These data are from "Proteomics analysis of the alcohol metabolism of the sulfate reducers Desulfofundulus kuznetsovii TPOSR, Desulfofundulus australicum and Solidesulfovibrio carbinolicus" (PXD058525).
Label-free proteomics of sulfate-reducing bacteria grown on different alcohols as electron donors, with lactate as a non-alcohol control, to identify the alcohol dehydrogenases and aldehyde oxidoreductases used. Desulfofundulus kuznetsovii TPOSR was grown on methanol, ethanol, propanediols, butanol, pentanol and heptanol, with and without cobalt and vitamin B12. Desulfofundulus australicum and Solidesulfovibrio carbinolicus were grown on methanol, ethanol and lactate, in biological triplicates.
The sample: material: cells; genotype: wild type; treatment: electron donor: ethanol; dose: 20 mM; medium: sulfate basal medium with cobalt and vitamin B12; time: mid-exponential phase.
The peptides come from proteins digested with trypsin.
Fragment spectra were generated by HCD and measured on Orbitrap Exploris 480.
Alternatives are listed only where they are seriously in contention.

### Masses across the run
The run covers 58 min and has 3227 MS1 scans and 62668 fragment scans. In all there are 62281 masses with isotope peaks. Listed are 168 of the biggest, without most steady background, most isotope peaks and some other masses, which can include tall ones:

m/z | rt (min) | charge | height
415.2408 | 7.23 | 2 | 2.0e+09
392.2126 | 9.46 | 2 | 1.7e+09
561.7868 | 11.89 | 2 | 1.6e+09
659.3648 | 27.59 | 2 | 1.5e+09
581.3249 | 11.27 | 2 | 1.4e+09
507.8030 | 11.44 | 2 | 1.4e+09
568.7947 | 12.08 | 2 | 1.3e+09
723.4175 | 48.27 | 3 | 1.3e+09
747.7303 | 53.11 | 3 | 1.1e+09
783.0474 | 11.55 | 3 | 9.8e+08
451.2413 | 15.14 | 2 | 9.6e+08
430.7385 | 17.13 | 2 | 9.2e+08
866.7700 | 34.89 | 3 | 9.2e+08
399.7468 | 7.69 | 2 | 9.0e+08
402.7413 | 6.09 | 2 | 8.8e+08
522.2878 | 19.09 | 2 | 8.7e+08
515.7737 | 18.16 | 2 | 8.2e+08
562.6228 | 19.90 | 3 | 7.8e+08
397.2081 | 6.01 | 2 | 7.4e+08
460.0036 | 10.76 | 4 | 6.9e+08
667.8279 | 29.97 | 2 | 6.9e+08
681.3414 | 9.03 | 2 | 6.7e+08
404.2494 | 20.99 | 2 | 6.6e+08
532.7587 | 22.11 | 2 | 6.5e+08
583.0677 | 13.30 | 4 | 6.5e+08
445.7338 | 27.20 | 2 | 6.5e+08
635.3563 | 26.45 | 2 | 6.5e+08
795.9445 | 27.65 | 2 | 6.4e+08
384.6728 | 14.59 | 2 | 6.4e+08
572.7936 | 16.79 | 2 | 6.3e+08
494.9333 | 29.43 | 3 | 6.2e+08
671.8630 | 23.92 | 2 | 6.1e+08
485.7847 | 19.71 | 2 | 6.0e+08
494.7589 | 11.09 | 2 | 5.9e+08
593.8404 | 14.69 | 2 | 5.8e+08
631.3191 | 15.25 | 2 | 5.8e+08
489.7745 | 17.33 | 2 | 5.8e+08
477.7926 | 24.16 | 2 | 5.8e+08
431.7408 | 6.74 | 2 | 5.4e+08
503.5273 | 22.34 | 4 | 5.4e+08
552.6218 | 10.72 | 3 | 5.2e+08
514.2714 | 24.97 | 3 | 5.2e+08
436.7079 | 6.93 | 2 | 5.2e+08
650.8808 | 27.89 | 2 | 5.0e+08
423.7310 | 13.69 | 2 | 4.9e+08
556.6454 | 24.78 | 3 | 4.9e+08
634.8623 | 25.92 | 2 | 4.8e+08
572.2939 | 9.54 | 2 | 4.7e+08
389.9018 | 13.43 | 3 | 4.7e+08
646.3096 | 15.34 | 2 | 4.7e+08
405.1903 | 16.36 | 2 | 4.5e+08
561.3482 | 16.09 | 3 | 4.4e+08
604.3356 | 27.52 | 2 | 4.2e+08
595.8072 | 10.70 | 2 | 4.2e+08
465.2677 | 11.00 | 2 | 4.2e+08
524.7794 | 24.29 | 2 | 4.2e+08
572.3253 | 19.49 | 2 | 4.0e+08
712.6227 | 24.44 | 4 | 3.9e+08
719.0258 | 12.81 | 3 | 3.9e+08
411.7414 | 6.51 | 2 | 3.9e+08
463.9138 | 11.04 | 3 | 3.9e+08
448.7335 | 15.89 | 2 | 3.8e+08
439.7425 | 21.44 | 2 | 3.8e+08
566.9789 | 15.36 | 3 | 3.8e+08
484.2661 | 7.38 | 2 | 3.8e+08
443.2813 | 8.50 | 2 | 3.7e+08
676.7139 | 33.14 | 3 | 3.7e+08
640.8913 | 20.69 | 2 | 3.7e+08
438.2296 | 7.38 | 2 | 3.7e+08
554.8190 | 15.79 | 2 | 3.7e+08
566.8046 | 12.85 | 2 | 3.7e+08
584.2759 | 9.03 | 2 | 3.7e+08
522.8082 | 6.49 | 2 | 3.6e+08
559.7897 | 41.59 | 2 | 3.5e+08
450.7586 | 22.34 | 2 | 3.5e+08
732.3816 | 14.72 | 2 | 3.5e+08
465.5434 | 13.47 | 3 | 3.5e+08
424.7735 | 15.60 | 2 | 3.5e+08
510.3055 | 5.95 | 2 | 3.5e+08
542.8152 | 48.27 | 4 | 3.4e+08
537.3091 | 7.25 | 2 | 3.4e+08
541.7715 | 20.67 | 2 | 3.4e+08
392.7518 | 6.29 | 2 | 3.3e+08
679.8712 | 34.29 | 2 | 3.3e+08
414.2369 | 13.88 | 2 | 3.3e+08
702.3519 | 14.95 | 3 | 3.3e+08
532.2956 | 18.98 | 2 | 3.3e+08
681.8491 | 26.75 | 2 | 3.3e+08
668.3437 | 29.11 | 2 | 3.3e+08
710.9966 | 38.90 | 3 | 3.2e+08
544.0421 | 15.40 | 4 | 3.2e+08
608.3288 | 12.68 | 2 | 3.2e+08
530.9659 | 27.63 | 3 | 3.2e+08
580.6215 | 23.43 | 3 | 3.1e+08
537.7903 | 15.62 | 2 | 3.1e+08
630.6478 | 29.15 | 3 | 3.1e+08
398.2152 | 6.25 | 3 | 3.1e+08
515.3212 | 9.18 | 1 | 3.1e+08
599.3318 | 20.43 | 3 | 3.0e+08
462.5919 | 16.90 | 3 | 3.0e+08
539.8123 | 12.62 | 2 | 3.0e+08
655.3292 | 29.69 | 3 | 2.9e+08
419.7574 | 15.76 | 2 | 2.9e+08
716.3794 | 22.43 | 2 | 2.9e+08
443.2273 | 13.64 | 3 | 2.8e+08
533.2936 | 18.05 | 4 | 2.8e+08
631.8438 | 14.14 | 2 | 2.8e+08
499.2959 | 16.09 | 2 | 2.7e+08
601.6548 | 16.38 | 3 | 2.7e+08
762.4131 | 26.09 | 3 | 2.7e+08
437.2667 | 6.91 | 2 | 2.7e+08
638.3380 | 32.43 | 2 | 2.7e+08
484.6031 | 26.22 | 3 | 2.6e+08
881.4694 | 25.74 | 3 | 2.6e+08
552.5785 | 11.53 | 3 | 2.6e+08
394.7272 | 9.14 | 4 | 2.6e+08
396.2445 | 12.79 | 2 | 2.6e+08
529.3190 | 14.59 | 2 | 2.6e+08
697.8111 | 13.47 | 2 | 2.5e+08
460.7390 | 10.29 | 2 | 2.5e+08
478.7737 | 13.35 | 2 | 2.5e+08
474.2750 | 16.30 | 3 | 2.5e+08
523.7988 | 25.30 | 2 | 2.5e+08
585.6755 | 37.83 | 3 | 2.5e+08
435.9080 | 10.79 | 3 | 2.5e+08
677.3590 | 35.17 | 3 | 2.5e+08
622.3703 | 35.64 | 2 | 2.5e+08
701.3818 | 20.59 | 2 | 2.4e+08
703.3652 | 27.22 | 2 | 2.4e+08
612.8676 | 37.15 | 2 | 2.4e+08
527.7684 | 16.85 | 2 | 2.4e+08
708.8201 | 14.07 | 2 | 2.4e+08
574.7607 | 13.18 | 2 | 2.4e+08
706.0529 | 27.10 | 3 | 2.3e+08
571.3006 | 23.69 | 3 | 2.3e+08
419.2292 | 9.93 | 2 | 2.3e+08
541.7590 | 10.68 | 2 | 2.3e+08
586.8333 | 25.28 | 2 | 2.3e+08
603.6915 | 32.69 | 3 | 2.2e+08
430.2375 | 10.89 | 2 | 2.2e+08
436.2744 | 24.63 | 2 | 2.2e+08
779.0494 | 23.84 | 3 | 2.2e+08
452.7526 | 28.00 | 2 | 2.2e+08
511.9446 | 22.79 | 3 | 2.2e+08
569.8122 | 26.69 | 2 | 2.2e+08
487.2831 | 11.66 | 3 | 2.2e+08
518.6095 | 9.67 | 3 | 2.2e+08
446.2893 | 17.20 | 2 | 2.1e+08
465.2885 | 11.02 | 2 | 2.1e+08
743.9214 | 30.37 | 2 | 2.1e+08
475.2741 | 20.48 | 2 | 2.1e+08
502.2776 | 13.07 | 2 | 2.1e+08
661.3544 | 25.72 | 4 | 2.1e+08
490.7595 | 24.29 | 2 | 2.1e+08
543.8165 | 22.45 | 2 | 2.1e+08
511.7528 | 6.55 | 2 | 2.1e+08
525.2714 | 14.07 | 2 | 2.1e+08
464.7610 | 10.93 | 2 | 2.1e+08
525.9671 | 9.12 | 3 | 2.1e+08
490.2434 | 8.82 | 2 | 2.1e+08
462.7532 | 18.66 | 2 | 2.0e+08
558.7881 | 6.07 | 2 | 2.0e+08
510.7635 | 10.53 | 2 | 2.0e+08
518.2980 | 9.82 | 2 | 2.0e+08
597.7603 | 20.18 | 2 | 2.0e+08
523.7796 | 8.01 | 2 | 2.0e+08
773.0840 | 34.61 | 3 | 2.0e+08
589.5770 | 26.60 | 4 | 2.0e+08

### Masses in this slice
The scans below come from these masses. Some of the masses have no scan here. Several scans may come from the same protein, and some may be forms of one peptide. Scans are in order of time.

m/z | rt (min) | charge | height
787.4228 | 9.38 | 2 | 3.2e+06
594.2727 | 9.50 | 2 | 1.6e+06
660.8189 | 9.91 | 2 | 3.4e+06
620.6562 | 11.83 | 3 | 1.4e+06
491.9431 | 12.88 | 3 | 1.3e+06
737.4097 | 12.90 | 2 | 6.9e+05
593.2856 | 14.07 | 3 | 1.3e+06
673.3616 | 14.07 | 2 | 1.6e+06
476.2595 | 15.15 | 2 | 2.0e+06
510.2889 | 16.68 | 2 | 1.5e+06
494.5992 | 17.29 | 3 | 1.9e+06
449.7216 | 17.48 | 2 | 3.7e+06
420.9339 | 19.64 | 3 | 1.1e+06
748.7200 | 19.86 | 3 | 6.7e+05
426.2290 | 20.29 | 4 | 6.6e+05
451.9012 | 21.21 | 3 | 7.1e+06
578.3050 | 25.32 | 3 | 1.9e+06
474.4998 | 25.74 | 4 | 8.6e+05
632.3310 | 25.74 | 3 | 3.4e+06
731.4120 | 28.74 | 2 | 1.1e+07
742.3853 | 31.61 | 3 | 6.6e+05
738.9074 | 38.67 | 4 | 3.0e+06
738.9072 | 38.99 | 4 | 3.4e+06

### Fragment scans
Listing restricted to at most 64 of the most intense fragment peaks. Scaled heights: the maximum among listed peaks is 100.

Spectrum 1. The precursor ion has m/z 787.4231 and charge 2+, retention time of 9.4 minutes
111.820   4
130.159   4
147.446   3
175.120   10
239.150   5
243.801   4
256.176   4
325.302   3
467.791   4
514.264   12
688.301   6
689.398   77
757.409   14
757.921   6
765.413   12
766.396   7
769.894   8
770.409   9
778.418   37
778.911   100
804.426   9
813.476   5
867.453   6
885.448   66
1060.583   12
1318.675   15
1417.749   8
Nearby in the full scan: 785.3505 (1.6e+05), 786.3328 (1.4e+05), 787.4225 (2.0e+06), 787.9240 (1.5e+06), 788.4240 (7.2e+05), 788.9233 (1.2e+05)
Rank 1: VREEAGKDGVSLTGR
Match probability: 90%
Next best: none
Labelled peaks: y1 175.12, y7 689.40, y8 804.43, y11 1060.58, y13 1318.68, b2 256.18, b4 514.26, b8 885.45, b2-NH3 239.15, p-H2O++ 778.42, p-NH3++ 778.91

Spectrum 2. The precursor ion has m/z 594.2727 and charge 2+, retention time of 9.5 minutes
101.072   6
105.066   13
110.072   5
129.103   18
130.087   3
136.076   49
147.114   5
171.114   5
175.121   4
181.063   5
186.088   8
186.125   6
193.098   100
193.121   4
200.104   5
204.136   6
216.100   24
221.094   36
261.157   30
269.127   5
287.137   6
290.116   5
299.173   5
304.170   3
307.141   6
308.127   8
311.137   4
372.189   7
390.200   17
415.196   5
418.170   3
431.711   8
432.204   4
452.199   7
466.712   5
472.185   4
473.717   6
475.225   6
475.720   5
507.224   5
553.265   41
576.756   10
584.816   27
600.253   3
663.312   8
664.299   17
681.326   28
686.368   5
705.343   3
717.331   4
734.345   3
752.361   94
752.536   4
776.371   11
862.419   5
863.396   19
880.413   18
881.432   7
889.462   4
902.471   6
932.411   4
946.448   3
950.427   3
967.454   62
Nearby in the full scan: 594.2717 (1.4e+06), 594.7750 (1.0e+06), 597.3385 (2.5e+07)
Rank 1: GYSQAQYEGGK
Match probability: 99%
Next best: none
Labelled peaks: y1 147.11, y2 204.14, y3 261.16, y4 390.20, y5 553.27, y6 681.33, y7 752.36, y9 967.45, b2 221.09, b3 308.13, b5 507.22, y1-H2O 129.10, y1-NH3 130.09, y2-H2O 186.13, y4-H2O 372.19, y6-H2O 663.31, y6-NH3 664.30, y7-H2O 734.35, y8-H2O 862.42, y8-NH3 863.40, y8-H2O++ 431.71, y8-NH3++ 432.20, y9-NH3 950.43, y9-H2O++ 475.23, y9-NH3++ 475.72, b3-H2O 290.12, b4-H2O 418.17, a2 193.10, int. QA 200.10, int. SQ 216.10, int. SQA-H2O 269.13, int. SQA 287.14, int. SQAQ 415.20, imm(Q) 101.07, imm(Y) 136.08

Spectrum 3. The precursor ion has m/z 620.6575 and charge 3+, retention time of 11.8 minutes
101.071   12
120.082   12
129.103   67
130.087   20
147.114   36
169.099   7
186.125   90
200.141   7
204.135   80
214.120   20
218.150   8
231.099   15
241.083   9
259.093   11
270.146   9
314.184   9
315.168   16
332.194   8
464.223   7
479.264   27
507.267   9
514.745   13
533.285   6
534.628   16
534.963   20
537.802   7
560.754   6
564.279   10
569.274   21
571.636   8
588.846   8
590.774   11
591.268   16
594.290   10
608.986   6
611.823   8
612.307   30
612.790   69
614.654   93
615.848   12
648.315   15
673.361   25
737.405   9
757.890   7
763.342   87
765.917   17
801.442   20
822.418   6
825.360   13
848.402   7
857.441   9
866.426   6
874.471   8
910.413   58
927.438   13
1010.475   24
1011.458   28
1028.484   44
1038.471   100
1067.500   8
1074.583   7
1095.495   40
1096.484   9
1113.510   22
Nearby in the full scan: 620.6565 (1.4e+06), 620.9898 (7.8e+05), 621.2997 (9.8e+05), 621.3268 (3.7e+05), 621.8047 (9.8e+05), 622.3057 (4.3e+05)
Rank 1: EEAGKDGVSLTGRVDQAK
Match probability: 99%
Next best: none
Labelled peaks: y1 147.11, y2 218.15, y8 874.47, y10 1074.58, y10++ 537.80, y12++ 615.85, y13++ 673.36, y14++ 737.41, y15++ 765.92, y16++ 801.44, y16+++ 534.63, b2 259.09, b15++ 757.89, y1-H2O 129.10, y1-NH3 130.09, y2-H2O 200.14, y8-NH3 857.44, b2-H2O 241.08, a2 231.10, p-H2O+++ 614.65, imm(Q) 101.07, y16+++ M+1 534.96
Probably mixed in: NVYRDDFQGK, charge 2, m/z 621.30; its peaks: y2 204.14, b2 214.12, y3 332.19, y4 479.26, b4 533.29, y5 594.29, b5 648.32, b6 763.34, b7 910.41, y8 1028.48, b8 1038.47, b9 1095.50

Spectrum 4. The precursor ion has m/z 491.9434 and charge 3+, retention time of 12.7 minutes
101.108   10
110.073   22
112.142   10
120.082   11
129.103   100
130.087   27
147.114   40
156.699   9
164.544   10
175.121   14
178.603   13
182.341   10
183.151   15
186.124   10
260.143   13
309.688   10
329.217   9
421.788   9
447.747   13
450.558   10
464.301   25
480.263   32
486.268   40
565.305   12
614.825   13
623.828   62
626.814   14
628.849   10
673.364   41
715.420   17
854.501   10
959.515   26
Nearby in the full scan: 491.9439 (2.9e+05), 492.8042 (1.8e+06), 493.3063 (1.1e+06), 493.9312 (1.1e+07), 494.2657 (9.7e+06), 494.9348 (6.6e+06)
Rank 1: KVTWPTREETVK
Match probability: 99%
Next best: none
Labelled peaks: y1 147.11, y8 959.52, y8++ 480.26, y10++ 623.83, y11++ 673.36, b3 329.22, b10++ 614.83, y1-H2O 129.10, y1-NH3 130.09, a1 101.11, p-NH3+++ 486.27

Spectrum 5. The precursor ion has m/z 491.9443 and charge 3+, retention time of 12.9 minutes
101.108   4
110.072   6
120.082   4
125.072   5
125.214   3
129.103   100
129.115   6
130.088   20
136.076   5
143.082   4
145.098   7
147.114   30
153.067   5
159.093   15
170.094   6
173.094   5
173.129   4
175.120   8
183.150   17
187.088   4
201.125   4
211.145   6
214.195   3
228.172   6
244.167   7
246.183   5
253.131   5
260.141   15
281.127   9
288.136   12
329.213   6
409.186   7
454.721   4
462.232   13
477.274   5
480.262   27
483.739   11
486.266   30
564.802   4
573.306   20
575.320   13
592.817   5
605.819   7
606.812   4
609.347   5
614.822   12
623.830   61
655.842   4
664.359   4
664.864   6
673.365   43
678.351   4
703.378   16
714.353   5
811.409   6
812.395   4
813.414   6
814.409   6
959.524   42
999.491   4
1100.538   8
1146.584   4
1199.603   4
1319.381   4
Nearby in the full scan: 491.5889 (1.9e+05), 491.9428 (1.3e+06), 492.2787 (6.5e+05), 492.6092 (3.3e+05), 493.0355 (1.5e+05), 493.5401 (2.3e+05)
The same precursor as scan 4 and at about the same time. Recurring here: that scan's b10++, y1, y8, y8++, y10++ and y11++.
Rank 1: KVTWPTREETVK
Match probability: 99%
Next best: none
Labelled peaks: y1 147.11, y2 246.18, y8 959.52, y8++ 480.26, y9++ 573.31, y10++ 623.83, y11++ 673.37, b2 228.17, b10++ 614.82, b11++ 664.36, y1-H2O 129.10, y1-NH3 130.09, b2-NH3 211.15, b10-H2O++ 605.82, b11-NH3++ 655.84, a1 101.11, p-NH3+++ 486.27, int. VT-CO 173.13, int. VT 201.13, int. TW-CO 260.14, int. TW 288.14, imm(R) 129.12, imm(W) 159.09, b11++ M+1 664.86

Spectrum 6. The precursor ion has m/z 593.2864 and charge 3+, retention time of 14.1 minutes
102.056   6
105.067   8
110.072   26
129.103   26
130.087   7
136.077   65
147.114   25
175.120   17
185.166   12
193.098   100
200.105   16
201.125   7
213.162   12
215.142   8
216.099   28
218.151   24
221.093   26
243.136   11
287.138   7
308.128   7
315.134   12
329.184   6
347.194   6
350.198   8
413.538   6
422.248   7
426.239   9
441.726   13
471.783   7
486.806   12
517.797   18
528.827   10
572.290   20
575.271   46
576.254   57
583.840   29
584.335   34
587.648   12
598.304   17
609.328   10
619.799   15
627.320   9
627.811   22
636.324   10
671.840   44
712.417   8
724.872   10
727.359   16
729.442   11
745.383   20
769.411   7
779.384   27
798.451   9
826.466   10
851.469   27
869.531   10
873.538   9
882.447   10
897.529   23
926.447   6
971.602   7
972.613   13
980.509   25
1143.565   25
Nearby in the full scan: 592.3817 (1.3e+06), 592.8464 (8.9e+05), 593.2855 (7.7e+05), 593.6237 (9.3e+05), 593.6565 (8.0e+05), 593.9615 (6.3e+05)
Compared with scan 2, this peptide measures about 590.31 Da heavier. The peaks in common include scan 2's b2, b3 and y1. Moved by the same mass: scan 2's y3 to 851.47 (y8 here), y4 to 980.51 (y9 here), y5 to 1143.57 (y10 here).
Rank 1: GYSQAQYEGGKYVEAK
Match probability: 99%
Next best: none
Labelled peaks: y1 147.11, y2 218.15, y3 347.19, y5 609.33, y8 851.47, y8++ 426.24, y9 980.51, y10 1143.57, y10++ 572.29, y11++ 636.32, y12++ 671.84, y14++ 779.38, b2 221.09, b3 308.13, y1-H2O 129.10, y1-NH3 130.09, y2-NH3 201.13, y3-H2O 329.18, y11-H2O++ 627.32, y11-NH3++ 627.81, y13-NH3++ 727.36, a2 193.10, int. QA 200.11, int. SQ 216.10, int. SQA 287.14, imm(E) 102.06, imm(Y) 136.08

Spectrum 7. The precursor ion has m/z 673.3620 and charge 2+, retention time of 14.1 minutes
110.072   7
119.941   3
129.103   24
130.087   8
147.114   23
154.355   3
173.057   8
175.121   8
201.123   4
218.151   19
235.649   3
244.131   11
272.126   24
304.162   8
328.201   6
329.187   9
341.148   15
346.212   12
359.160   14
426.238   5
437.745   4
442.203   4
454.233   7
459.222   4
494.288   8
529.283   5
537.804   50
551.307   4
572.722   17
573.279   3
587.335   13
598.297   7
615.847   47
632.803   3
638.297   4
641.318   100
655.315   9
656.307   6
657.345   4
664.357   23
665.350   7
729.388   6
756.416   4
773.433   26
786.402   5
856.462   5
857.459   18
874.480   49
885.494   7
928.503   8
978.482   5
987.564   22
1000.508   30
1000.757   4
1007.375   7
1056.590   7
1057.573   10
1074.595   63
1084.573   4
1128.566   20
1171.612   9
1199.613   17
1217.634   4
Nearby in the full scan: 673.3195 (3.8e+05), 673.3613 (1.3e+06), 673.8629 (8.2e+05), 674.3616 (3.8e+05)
Relative to scan 3, this peptide measures about 514.24 Da lighter. Shared peaks include that scan's y1, y2, y8, y10, y10++ and y12++.
Rank 1: DGVSLTGRVDQAK
Match probability: 99%
Next best: none
Labelled peaks: y1 147.11, y2 218.15, y3 346.21, y7 773.43, y8 874.48, y8++ 437.75, y9 987.56, y9++ 494.29, y10 1074.60, y10++ 537.80, y11++ 587.34, y12++ 615.85, b2 173.06, b3 272.13, b4 359.16, b9 885.49, b10 1000.51, b11 1128.57, b12 1199.61, y1-H2O 129.10, y1-NH3 130.09, y2-NH3 201.12, y3-H2O 328.20, y3-NH3 329.19, y7-NH3 756.42, y8-H2O 856.46, y8-NH3 857.46, y10-H2O 1056.59, y10-NH3 1057.57, y10-NH3++ 529.28, b4-H2O 341.15, b5-H2O 454.23, a3 244.13, a12 1171.61, p-H2O++ 664.36

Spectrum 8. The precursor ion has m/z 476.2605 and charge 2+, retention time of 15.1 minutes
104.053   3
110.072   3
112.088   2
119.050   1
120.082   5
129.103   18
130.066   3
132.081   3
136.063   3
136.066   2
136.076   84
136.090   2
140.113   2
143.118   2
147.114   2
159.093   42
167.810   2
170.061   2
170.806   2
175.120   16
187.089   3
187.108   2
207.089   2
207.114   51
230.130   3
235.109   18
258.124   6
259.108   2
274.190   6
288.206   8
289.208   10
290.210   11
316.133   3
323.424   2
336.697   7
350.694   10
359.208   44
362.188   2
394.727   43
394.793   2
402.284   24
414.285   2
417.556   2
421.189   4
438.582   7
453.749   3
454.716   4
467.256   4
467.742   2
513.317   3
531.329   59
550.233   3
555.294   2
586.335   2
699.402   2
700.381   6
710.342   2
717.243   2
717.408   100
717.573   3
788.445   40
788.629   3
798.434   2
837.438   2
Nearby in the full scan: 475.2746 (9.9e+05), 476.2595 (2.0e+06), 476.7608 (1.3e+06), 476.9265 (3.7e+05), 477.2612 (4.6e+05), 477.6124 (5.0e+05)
Rank 1: YAWEKVR
Match probability: 99%
Next best: none
Labelled peaks: y1 175.12, y2 274.19, y3 402.28, y4 531.33, y5 717.41, y5++ 359.21, y6 788.45, y6++ 394.73, b2 235.11, b3 421.19, b4 550.23, y4-H2O 513.32, y5-H2O 699.40, y5-NH3 700.38, y5-NH3++ 350.69, a2 207.11, p-H2O++ 467.26, p-NH3++ 467.74, int. AW-CO 230.13, int. AW 258.12, int. WE 316.13, imm(R-NH3) 112.09, imm(Y) 136.08, imm(W) 159.09

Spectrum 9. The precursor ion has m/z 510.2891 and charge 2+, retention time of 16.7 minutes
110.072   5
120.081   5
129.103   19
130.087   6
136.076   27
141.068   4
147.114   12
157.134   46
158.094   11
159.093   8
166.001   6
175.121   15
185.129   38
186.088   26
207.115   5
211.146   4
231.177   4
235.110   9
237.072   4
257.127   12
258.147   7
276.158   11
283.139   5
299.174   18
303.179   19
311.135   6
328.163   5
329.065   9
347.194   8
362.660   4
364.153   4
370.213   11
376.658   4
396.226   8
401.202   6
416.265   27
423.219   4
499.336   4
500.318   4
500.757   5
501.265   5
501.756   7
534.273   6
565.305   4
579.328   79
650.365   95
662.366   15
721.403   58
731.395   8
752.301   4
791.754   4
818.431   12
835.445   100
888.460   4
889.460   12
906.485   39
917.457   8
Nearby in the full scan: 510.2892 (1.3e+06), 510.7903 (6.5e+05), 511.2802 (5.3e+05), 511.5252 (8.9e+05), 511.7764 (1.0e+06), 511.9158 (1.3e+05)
Rank 1: LANAAYLGAR
Match probability: 99%
Next best: none
Labelled peaks: y1 175.12, y3 303.18, y4 416.27, y5 579.33, y6 650.37, y7 721.40, y8 835.45, y9 906.49, b2 185.13, b3 299.17, b4 370.21, y1-NH3 158.09, y9-NH3 889.46, a2 157.13, int. AN 186.09, int. AY-CO 207.12, int. AY 235.11, int. ANA 257.13, int. ANAA 328.16, imm(Y) 136.08

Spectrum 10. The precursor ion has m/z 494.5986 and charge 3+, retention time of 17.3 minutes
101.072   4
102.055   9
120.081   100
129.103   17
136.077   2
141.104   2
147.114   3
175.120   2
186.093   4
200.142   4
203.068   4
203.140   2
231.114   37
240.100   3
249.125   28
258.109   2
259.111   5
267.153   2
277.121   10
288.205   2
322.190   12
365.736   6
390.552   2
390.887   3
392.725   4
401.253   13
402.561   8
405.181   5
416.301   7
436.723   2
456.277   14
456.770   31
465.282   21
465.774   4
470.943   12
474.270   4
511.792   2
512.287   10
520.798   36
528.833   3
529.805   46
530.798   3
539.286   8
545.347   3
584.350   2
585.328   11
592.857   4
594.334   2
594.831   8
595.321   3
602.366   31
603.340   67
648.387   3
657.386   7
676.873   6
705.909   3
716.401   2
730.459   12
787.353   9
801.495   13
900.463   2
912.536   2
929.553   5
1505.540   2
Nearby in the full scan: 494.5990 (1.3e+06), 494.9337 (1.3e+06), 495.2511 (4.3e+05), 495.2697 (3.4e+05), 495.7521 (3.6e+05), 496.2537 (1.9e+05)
Rank 1: EFFEQAKGELRK
Match probability: 99%
Next best: none
Labelled peaks: y1 147.11, y3 416.30, y4 545.35, y5 602.37, y6 730.46, y6++ 365.74, y7 801.50, y7++ 401.25, y8 929.55, y8++ 465.28, y9++ 529.81, y10++ 603.34, y10+++ 402.56, y11++ 676.87, b2 277.12, y1-H2O 129.10, y3-NH3++ 200.14, y5-H2O 584.35, y8-NH3 912.54, y8-H2O++ 456.28, y8-NH3++ 456.77, y9-H2O++ 520.80, y10-H2O++ 594.33, y10-NH3++ 594.83, b2-H2O 259.11, a1 102.06, a2 249.13, int. EQ-H2O 240.10, int. EQ 258.11, int. FEQ 405.18, imm(Q) 101.07, imm(F) 120.08

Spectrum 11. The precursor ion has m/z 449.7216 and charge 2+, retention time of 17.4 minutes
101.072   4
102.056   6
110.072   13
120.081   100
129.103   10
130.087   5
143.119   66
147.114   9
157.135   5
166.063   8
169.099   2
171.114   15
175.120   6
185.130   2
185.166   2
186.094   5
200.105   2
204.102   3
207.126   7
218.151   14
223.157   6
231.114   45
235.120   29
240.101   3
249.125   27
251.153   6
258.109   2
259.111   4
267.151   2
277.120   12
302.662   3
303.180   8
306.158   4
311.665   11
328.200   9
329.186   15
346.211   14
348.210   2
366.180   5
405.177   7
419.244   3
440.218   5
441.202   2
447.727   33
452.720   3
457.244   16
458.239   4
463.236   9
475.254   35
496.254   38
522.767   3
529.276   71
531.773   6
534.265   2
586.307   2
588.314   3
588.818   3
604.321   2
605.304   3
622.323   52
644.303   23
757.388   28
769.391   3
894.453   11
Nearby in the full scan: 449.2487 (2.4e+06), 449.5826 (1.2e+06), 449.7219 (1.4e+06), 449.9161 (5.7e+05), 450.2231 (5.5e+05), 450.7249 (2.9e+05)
Relative to scan 10, the neutral mass is about 583.35 Da lighter. Shared peaks include that scan's b2 and y1. Moved by the same mass, divided by the ion's charge: scan 10's y7 to 218.15 (y2 here), y8 to 346.21 (y3 here), y10++ to 311.67 (y5++ here).
Rank 1: EFFEQAK
Match probability: 99%
Next best: none
Labelled peaks: y1 147.11, y2 218.15, y3 346.21, y4 475.25, y5 622.32, y5++ 311.67, y6 769.39, b2 277.12, y1-H2O 129.10, y1-NH3 130.09, y3-H2O 328.20, y3-NH3 329.19, y4-H2O 457.24, y5-H2O++ 302.66, b2-H2O 259.11, a1 102.06, a2 249.13, int. FEQ 405.18, imm(Q) 101.07, imm(F) 120.08
Probably mixed in: AVIAPHIDPEAGR, charge 3, m/z 449.25; its peaks: b2 171.11, y1 175.12, y3 303.18, y5 529.28, y6 644.30, y7 757.39, y8 894.45

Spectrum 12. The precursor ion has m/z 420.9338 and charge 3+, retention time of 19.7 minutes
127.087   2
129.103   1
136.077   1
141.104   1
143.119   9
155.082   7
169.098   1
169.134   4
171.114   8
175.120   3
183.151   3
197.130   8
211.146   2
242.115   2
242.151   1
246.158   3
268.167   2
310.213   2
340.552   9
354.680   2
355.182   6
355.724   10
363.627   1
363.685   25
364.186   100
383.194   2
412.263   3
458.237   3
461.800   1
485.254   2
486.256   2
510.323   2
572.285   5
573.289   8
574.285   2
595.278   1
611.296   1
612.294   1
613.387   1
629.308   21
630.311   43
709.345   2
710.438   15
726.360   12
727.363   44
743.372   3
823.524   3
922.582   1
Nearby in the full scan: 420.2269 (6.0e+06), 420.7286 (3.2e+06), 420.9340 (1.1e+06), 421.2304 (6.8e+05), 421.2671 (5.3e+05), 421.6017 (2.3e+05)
Rank 1: GLAPVLPGGPVKR
Match probability: 90%
Next best: none
Labelled peaks: y1 175.12, y6 613.39, y7 710.44, y7++ 355.72, y8 823.52, y8++ 412.26, y9 922.58, y9++ 461.80, y10++ 510.32, y10+++ 340.55, b2 171.11, b3 242.15, a2 143.12
Probably mixed in: IPGSYFR, charge 2, m/z 420.23; its peaks: b2 211.15, b3 268.17, y3 485.25, y4 572.29, y5 629.31, y6 726.36

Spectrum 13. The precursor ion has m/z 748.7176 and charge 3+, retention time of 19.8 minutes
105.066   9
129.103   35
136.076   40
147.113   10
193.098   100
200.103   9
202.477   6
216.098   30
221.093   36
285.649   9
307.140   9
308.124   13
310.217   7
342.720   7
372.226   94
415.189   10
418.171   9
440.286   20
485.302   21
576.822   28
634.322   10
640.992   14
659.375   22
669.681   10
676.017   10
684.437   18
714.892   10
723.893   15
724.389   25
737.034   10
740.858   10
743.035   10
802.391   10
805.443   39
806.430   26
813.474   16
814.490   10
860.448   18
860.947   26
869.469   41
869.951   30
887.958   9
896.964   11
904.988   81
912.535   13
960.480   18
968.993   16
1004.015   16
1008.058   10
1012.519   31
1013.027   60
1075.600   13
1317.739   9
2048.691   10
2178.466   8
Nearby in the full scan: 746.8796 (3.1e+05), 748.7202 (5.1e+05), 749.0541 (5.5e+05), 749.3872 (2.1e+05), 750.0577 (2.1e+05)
Against scan 6, this peptide measures about 466.29 Da heavier. Recurring here: scan 6's b2, b3 and y1. Shifted by that mass, divided by the ion's charge: that scan's y2 to 684.44 (y7 here), y3 to 813.47 (y8 here), y5 to 1075.60 (y10 here), y8 to 1317.74 (y13 here), y8++ to 659.38 (y13++ here).
Rank 1: GYSQAQYEGGKYVEAKLPGAK
Match probability: 99%
Next best: none
Labelled peaks: y1 147.11, y4 372.23, y5 485.30, y7 684.44, y7++ 342.72, y8 813.47, y9 912.54, y10 1075.60, y13 1317.74, y13++ 659.38, y14++ 723.89, y15++ 805.44, y16++ 869.47, y17++ 904.99, y18++ 968.99, y19++ 1012.52, b2 221.09, b3 308.12, y14-H2O++ 714.89, y16-H2O++ 860.45, y16-NH3++ 860.95, y18-NH3++ 960.48, y19-NH3++ 1004.02, b4-H2O 418.17, a2 193.10, p-NH3+++ 743.04, int. QA 200.10, int. SQ 216.10, int. SQAQ 415.19, imm(Y) 136.08, y14++ M+1 724.39, y19++ M+1 1013.03

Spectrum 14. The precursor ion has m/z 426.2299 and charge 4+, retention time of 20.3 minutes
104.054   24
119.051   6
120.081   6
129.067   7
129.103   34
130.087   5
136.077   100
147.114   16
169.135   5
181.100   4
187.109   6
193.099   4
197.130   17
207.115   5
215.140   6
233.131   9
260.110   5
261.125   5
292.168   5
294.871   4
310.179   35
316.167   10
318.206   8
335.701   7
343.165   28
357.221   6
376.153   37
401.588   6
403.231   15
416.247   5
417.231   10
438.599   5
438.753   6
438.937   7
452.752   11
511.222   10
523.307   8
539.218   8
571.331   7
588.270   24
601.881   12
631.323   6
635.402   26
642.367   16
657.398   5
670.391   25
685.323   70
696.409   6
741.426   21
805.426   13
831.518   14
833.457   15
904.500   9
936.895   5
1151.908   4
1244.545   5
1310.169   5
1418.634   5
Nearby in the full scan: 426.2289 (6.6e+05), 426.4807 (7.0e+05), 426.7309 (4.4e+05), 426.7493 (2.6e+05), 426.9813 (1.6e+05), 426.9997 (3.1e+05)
Rank 1: KKAGADVYALPYDYK
Match probability: 99%
Next best: none
Labelled peaks: y1 147.11, y2 310.18, y4 588.27, y5 685.32, y5++ 343.17, b2++ 129.10, b7 670.39, b7++ 335.70, b8 833.46, b8++ 417.23, b9 904.50, b9++ 452.75, y1-NH3 130.09, y2-H2O 292.17, int. AG 129.07, int. PY-CO 233.13, int. PY 261.13, int. PYD 376.15, int. PYDY 539.22, imm(Y) 136.08

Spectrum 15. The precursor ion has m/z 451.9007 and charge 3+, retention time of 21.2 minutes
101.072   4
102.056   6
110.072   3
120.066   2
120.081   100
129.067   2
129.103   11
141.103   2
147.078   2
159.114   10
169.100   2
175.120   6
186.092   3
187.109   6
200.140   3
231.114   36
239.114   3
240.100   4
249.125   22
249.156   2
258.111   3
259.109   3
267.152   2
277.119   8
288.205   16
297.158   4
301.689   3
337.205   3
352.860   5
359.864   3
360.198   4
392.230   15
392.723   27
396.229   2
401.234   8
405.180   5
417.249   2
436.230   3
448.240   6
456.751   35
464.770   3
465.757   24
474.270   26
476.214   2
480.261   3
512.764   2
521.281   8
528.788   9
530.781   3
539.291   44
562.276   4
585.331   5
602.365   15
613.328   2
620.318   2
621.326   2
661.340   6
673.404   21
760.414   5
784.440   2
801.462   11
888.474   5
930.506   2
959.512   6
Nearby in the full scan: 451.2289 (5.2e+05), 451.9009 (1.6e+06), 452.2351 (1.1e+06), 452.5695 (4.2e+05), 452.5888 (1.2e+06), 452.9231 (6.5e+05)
Against scan 10, the neutral mass is about 128.09 Da lighter. Recurring here: that scan's b2. Shifted by that mass, divided by the ion's charge: scan 10's y3 to 288.21 (y2 here), y4 to 417.25 (y3 here), y5 to 474.27 (y4 here), y6 to 602.37 (y5 here), y6++ to 301.69 (y5++ here).
Rank 1: EFFEQAKGELR
Match probability: 99%
Next best: none
Labelled peaks: y1 175.12, y2 288.21, y3 417.25, y4 474.27, y5 602.37, y5++ 301.69, y6 673.40, y6++ 337.21, y7 801.46, y7++ 401.23, y8 930.51, y8++ 465.76, y9++ 539.29, y9+++ 359.86, b2 277.12, y7-NH3 784.44, y7-H2O++ 392.23, y7-NH3++ 392.72, y8-H2O++ 456.75, y9-NH3++ 530.78, b2-H2O 259.11, a1 102.06, a2 249.13, int. AK 200.14, int. EQ-H2O 240.10, int. EQ 258.11, int. FEQ 405.18, int. FEQA 476.21, imm(Q) 101.07, imm(F) 120.08
Probably mixed in: SVLPAQVVSHYR, charge 3, m/z 452.59; its peaks: b2 187.11, y4 562.28, y6 760.41, y7 888.47, y8 959.51

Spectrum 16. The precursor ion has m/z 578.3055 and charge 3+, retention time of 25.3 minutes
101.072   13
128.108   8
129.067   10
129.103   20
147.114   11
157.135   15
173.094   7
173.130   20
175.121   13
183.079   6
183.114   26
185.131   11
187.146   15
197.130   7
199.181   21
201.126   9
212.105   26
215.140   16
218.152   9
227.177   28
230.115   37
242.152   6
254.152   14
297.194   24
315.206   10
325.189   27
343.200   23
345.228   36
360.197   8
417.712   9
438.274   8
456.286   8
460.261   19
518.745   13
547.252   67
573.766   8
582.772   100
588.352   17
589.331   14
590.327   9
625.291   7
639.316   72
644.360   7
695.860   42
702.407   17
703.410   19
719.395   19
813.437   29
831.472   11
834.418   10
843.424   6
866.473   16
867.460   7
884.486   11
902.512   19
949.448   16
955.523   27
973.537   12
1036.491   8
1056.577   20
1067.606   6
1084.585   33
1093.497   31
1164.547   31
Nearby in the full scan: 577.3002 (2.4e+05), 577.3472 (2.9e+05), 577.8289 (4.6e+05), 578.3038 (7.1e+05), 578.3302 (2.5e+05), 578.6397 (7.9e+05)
Rank 1: GATLILAGSDDMKDGIR
Match probability: 99%
Next best: none
Labelled peaks: y1 175.12, y3 345.23, y4 460.26, y5 588.35, y6 719.40, y6++ 360.20, y7 834.42, y7++ 417.71, y8 949.45, y9 1036.49, y9++ 518.75, y10 1093.50, y10++ 547.25, y11 1164.55, y11++ 582.77, y12++ 639.32, y13++ 695.86, b2 129.07, b3 230.12, b4 343.20, b5 456.29, y11-H2O++ 573.77, b3-H2O 212.11, b4-H2O 325.19, b5-H2O 438.27, a2 101.07, a4 315.21, int. LA-CO 157.14, int. AT 173.09, int. LA 185.13, int. TL-CO 187.15, int. TL-H2O 197.13, int. LI-CO 199.18, int. TL 215.14, int. LI 227.18, int. LAG 242.15

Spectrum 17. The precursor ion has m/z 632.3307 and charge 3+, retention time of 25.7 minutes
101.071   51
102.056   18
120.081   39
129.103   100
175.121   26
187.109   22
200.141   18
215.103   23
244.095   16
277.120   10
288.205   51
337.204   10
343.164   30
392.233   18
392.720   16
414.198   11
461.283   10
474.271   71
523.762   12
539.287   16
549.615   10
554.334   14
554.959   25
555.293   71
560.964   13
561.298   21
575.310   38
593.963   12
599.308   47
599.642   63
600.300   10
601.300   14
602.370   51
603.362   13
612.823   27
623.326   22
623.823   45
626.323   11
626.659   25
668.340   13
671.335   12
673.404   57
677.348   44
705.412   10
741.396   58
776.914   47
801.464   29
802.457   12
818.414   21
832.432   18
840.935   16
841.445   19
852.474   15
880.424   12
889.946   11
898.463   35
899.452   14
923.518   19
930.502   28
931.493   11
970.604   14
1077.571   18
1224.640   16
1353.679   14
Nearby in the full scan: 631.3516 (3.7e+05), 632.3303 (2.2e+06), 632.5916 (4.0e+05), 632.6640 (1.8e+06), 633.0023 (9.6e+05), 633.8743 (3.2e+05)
Against scan 15, the neutral mass is about 541.29 Da heavier. The peaks in common include scan 15's y2, y4, y5, y6, y6++, y7, y8 and y9++. Moved by the same mass: scan 15's b2 to 818.41 (b7 here).
Rank 1: VDQAKEFFEQAKGELR
Match probability: 99%
Next best: none
Labelled peaks: y1 175.12, y2 288.21, y4 474.27, y5 602.37, y6 673.40, y6++ 337.20, y7 801.46, y8 930.50, y9 1077.57, y9++ 539.29, y10 1224.64, y10++ 612.82, y11 1353.68, y11++ 677.35, y12++ 741.40, y13++ 776.91, y14++ 840.94, y14+++ 560.96, y15++ 898.46, y15+++ 599.31, b2 215.10, b3 343.16, b4 414.20, b6 671.34, b7 818.41, y7-H2O++ 392.23, y7-NH3++ 392.72, y11-H2O++ 668.34, y14-NH3++ 832.43, y15-NH3++ 889.95, a2 187.11, p-H2O+++ 626.32, p-NH3+++ 626.66, int. AK 200.14, int. DQ 244.10, int. EF 277.12, imm(Q) 101.07, imm(E) 102.06, imm(F) 120.08, y14+++ M+1 561.30, y15+++ M+1 599.64

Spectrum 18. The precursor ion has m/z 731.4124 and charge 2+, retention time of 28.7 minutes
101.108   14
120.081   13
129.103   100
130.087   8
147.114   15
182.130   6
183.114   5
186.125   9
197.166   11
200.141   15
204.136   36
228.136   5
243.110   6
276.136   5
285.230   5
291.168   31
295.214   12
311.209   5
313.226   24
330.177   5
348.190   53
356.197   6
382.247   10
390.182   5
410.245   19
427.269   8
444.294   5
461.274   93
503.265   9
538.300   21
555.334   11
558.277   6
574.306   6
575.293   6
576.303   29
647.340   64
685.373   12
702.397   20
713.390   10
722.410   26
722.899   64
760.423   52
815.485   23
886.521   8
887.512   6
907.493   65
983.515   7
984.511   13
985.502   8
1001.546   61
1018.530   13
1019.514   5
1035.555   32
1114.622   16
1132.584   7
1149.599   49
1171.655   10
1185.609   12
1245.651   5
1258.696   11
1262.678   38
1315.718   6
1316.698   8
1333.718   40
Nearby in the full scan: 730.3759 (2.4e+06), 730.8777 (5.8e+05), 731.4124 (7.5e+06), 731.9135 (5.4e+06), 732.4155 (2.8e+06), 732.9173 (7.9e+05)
Rank 1: KALNQFIADLGSGK
Match probability: 99%
Next best: none
Labelled peaks: y1 147.11, y2 204.14, y3 291.17, y4 348.19, y5 461.27, y6 576.30, y7 647.34, y8 760.42, y9 907.49, y10 1035.56, y11 1149.60, y12 1262.68, y13 1333.72, b2 200.14, b3 313.23, b4 427.27, b5 555.33, b6 702.40, b7 815.49, b8 886.52, b9 1001.55, b11 1171.66, b12 1258.70, b13 1315.72, y1-H2O 129.10, y1-NH3 130.09, y2-H2O 186.13, y4-H2O 330.18, y10-NH3 1018.53, y12-NH3 1245.65, y13-NH3 1316.70, b2-H2O 182.13, b2-NH3 183.11, b3-H2O 295.21, b4-NH3 410.25, b5-NH3 538.30, b6-NH3 685.37, a1 101.11, a3 285.23, p-H2O++ 722.41, p-NH3++ 722.90, int. LN 228.14, int. NQ 243.11, int. QF 276.14, int. LNQ 356.20, int. NQF 390.18, int. LNQF 503.27, imm(F) 120.08

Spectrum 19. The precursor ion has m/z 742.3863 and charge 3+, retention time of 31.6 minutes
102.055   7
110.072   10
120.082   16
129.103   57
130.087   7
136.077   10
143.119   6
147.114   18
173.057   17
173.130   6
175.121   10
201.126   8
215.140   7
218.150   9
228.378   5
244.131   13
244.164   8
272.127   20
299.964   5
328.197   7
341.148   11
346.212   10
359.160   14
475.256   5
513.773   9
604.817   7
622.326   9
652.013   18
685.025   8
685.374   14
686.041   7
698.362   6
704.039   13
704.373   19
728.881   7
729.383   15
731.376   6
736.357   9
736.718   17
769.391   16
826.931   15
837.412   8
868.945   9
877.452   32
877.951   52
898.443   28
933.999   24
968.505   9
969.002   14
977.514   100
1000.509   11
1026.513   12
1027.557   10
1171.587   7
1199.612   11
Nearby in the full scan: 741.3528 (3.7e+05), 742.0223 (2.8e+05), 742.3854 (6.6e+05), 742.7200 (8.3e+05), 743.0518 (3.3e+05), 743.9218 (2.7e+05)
Against scan 7, this peptide measures about 879.43 Da heavier. Shared peaks include scan 7's b2, b3, b4, b10, b12, y1, y2 and y3. Moved by the same mass, divided by the ion's charge: scan 7's y8++ to 877.45 (y15++ here), y9++ to 934.00 (y16++ here), y10++ to 977.51 (y17++ here).
Rank 1: DGVSLTGRVDQAKEFFEQAK
Match probability: 99%
Next best: none
Labelled peaks: y1 147.11, y2 218.15, y3 346.21, y4 475.26, y5 622.33, y6 769.39, y7 898.44, y8++ 513.77, y14++ 826.93, y15++ 877.45, y16++ 934.00, y17++ 977.51, y17+++ 652.01, y19+++ 704.04, b2 173.06, b3 272.13, b4 359.16, b10 1000.51, b12 1199.61, b14++ 728.88, y1-H2O 129.10, y1-NH3 130.09, y2-NH3 201.13, y15-NH3++ 868.95, y17-H2O++ 968.51, y17-NH3++ 969.00, b4-H2O 341.15, a3 244.13, int. LT 215.14, imm(E) 102.06, imm(F) 120.08, y19+++ M+1 704.37, y15++ M+1 877.95

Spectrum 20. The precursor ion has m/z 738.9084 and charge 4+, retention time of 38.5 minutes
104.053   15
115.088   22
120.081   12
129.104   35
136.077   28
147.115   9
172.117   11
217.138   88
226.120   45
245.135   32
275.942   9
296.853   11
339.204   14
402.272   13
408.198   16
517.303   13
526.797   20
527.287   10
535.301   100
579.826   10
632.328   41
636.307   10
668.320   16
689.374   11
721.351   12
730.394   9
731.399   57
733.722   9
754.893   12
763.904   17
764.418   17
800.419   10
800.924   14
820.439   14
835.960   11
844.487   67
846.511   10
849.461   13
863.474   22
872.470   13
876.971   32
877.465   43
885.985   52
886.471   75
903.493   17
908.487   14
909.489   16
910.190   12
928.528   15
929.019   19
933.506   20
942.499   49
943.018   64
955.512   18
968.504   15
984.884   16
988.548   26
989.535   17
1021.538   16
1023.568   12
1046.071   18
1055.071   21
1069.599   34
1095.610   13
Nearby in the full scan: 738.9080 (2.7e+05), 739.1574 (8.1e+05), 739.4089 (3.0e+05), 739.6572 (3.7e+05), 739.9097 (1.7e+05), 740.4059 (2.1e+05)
Rank 1: MLYLDKVNPADRPGVTIPQLVDDLAAK
Match probability: 99%
Next best: none
Labelled peaks: y1 147.12, y4 402.27, y5 517.30, y6 632.33, y7 731.40, y8 844.49, y10 1069.60, y10++ 535.30, y19++ 988.55, y21+++ 730.39, y25+++ 903.49, b2 245.14, b3 408.20, b5 636.31, b6 764.42, b7 863.47, b16++ 885.99, b17++ 942.50, b19++ 1055.07, y1-H2O 129.10, y9-NH3 955.51, y10-NH3++ 526.80, b16-H2O++ 876.97, b16-NH3++ 877.47, b17-H2O++ 933.51, b19-H2O++ 1046.07, a2 217.14, int. PQ 226.12, int. IPQ 339.20, imm(M) 104.05, imm(Y) 136.08

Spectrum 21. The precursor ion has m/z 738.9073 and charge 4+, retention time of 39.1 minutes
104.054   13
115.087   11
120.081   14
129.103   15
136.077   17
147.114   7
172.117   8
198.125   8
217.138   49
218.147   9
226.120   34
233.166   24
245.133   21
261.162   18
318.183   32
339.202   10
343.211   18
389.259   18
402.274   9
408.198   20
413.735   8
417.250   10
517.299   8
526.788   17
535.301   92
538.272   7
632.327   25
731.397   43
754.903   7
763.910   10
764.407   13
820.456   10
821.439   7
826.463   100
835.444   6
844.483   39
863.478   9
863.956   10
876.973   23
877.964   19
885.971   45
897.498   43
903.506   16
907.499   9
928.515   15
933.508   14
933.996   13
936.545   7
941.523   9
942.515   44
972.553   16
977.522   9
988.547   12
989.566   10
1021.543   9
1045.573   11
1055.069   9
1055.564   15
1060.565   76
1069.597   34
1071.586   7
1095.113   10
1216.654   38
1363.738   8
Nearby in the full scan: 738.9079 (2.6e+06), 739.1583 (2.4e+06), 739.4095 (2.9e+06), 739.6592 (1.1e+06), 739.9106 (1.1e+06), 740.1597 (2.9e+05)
The same precursor as scan 20. The peaks in common include that scan's y5, y6, y7, y8, y10, y10++, y19++ and y25+++.
Rank 1: MLYLDKVNPADRPGVTIPQLVDDLAAK
Match probability: 99%
Next best: none
Labelled peaks: y1 147.11, y2 218.15, y4 402.27, y5 517.30, y6 632.33, y7 731.40, y8 844.48, y9 972.55, y10 1069.60, y10++ 535.30, y19++ 988.55, y20++ 1045.57, y21++ 1095.11, y23++ 1216.65, y25+++ 903.51, b2 245.13, b3 408.20, b6 764.41, b7 863.48, b8 977.52, b15++ 835.44, b16++ 885.97, b17++ 942.52, b19++ 1055.07, y1-H2O 129.10, y8-H2O 826.46, y8-H2O++ 413.74, y10-NH3++ 526.79, b16-H2O++ 876.97, b17-H2O++ 933.51, b17-NH3++ 934.00, a2 217.14, int. PQ-CO 198.13, int. PQ 226.12, int. IPQ 339.20, imm(M) 104.05, imm(Y) 136.08, b19++ M+1 1055.56

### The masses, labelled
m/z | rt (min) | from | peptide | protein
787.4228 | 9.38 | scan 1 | VREEAGKDGVSLTGR | secE
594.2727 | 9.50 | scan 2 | GYSQAQYEGGK | BMP family ABC transporter substrate-binding protein (A0A4P6HPF8)
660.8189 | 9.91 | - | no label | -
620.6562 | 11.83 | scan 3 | EEAGKDGVSLTGRVDQAK | secE
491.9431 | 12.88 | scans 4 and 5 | KVTWPTREETVK | secE
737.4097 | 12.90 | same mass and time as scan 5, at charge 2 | KVTWPTREETVK | secE
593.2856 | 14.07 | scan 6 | GYSQAQYEGGKYVEAK | BMP family ABC transporter substrate-binding protein (A0A4P6HPF8)
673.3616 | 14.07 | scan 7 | DGVSLTGRVDQAK | secE
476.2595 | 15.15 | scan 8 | YAWEKVR | BMP family ABC transporter substrate-binding protein (A0A4P6HPF8)
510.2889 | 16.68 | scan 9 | LANAAYLGAR | BMP family ABC transporter substrate-binding protein (A0A4P6HPF8)
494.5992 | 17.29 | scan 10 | EFFEQAKGELRK | secE
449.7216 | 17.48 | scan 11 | EFFEQAK | secE
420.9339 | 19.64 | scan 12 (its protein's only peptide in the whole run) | GLAPVLPGGPVKR | Uncharacterized protein (A0A4P6HL94) (rests on one peptide)
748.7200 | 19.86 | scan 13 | GYSQAQYEGGKYVEAKLPGAK | BMP family ABC transporter substrate-binding protein (A0A4P6HPF8)
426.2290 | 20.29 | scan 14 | KKAGADVYALPYDYK | BMP family ABC transporter substrate-binding protein (A0A4P6HPF8)
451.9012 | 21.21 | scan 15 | EFFEQAKGELR | secE
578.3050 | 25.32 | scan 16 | GATLILAGSDDMKDGIR | BMP family ABC transporter substrate-binding protein (A0A4P6HPF8)
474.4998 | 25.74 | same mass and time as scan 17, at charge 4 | VDQAKEFFEQAKGELR | secE
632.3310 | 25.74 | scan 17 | VDQAKEFFEQAKGELR | secE
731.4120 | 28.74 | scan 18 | KALNQFIADLGSGK | BMP family ABC transporter substrate-binding protein (A0A4P6HPF8)
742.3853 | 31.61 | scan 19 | DGVSLTGRVDQAKEFFEQAK | secE
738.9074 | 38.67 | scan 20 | MLYLDKVNPADRPGVTIPQLVDDLAAK | BMP family ABC transporter substrate-binding protein (A0A4P6HPF8)
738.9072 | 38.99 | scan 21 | MLYLDKVNPADRPGVTIPQLVDDLAAK | BMP family ABC transporter substrate-binding protein (A0A4P6HPF8)

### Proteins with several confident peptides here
- Scans 1, 3, 4, 5, 7, 10, 11, 15, 17 and 19: 9 peptides of Protein translocase subunit SecE (secE, A0A4P6HK99, Solidesulfovibrio carbinolicus). These scans cover residues 25-67 of its 99 residues.
- Scans 2, 6, 8, 9, 13, 14, 16, 18, 20 and 21: 9 peptides of BMP family ABC transporter substrate-binding protein (C3Y92_18815, A0A4P6HPF8, Solidesulfovibrio carbinolicus). These scans cover residues 42-106, 175-191, 250-264 and 334-347 of its 392 residues.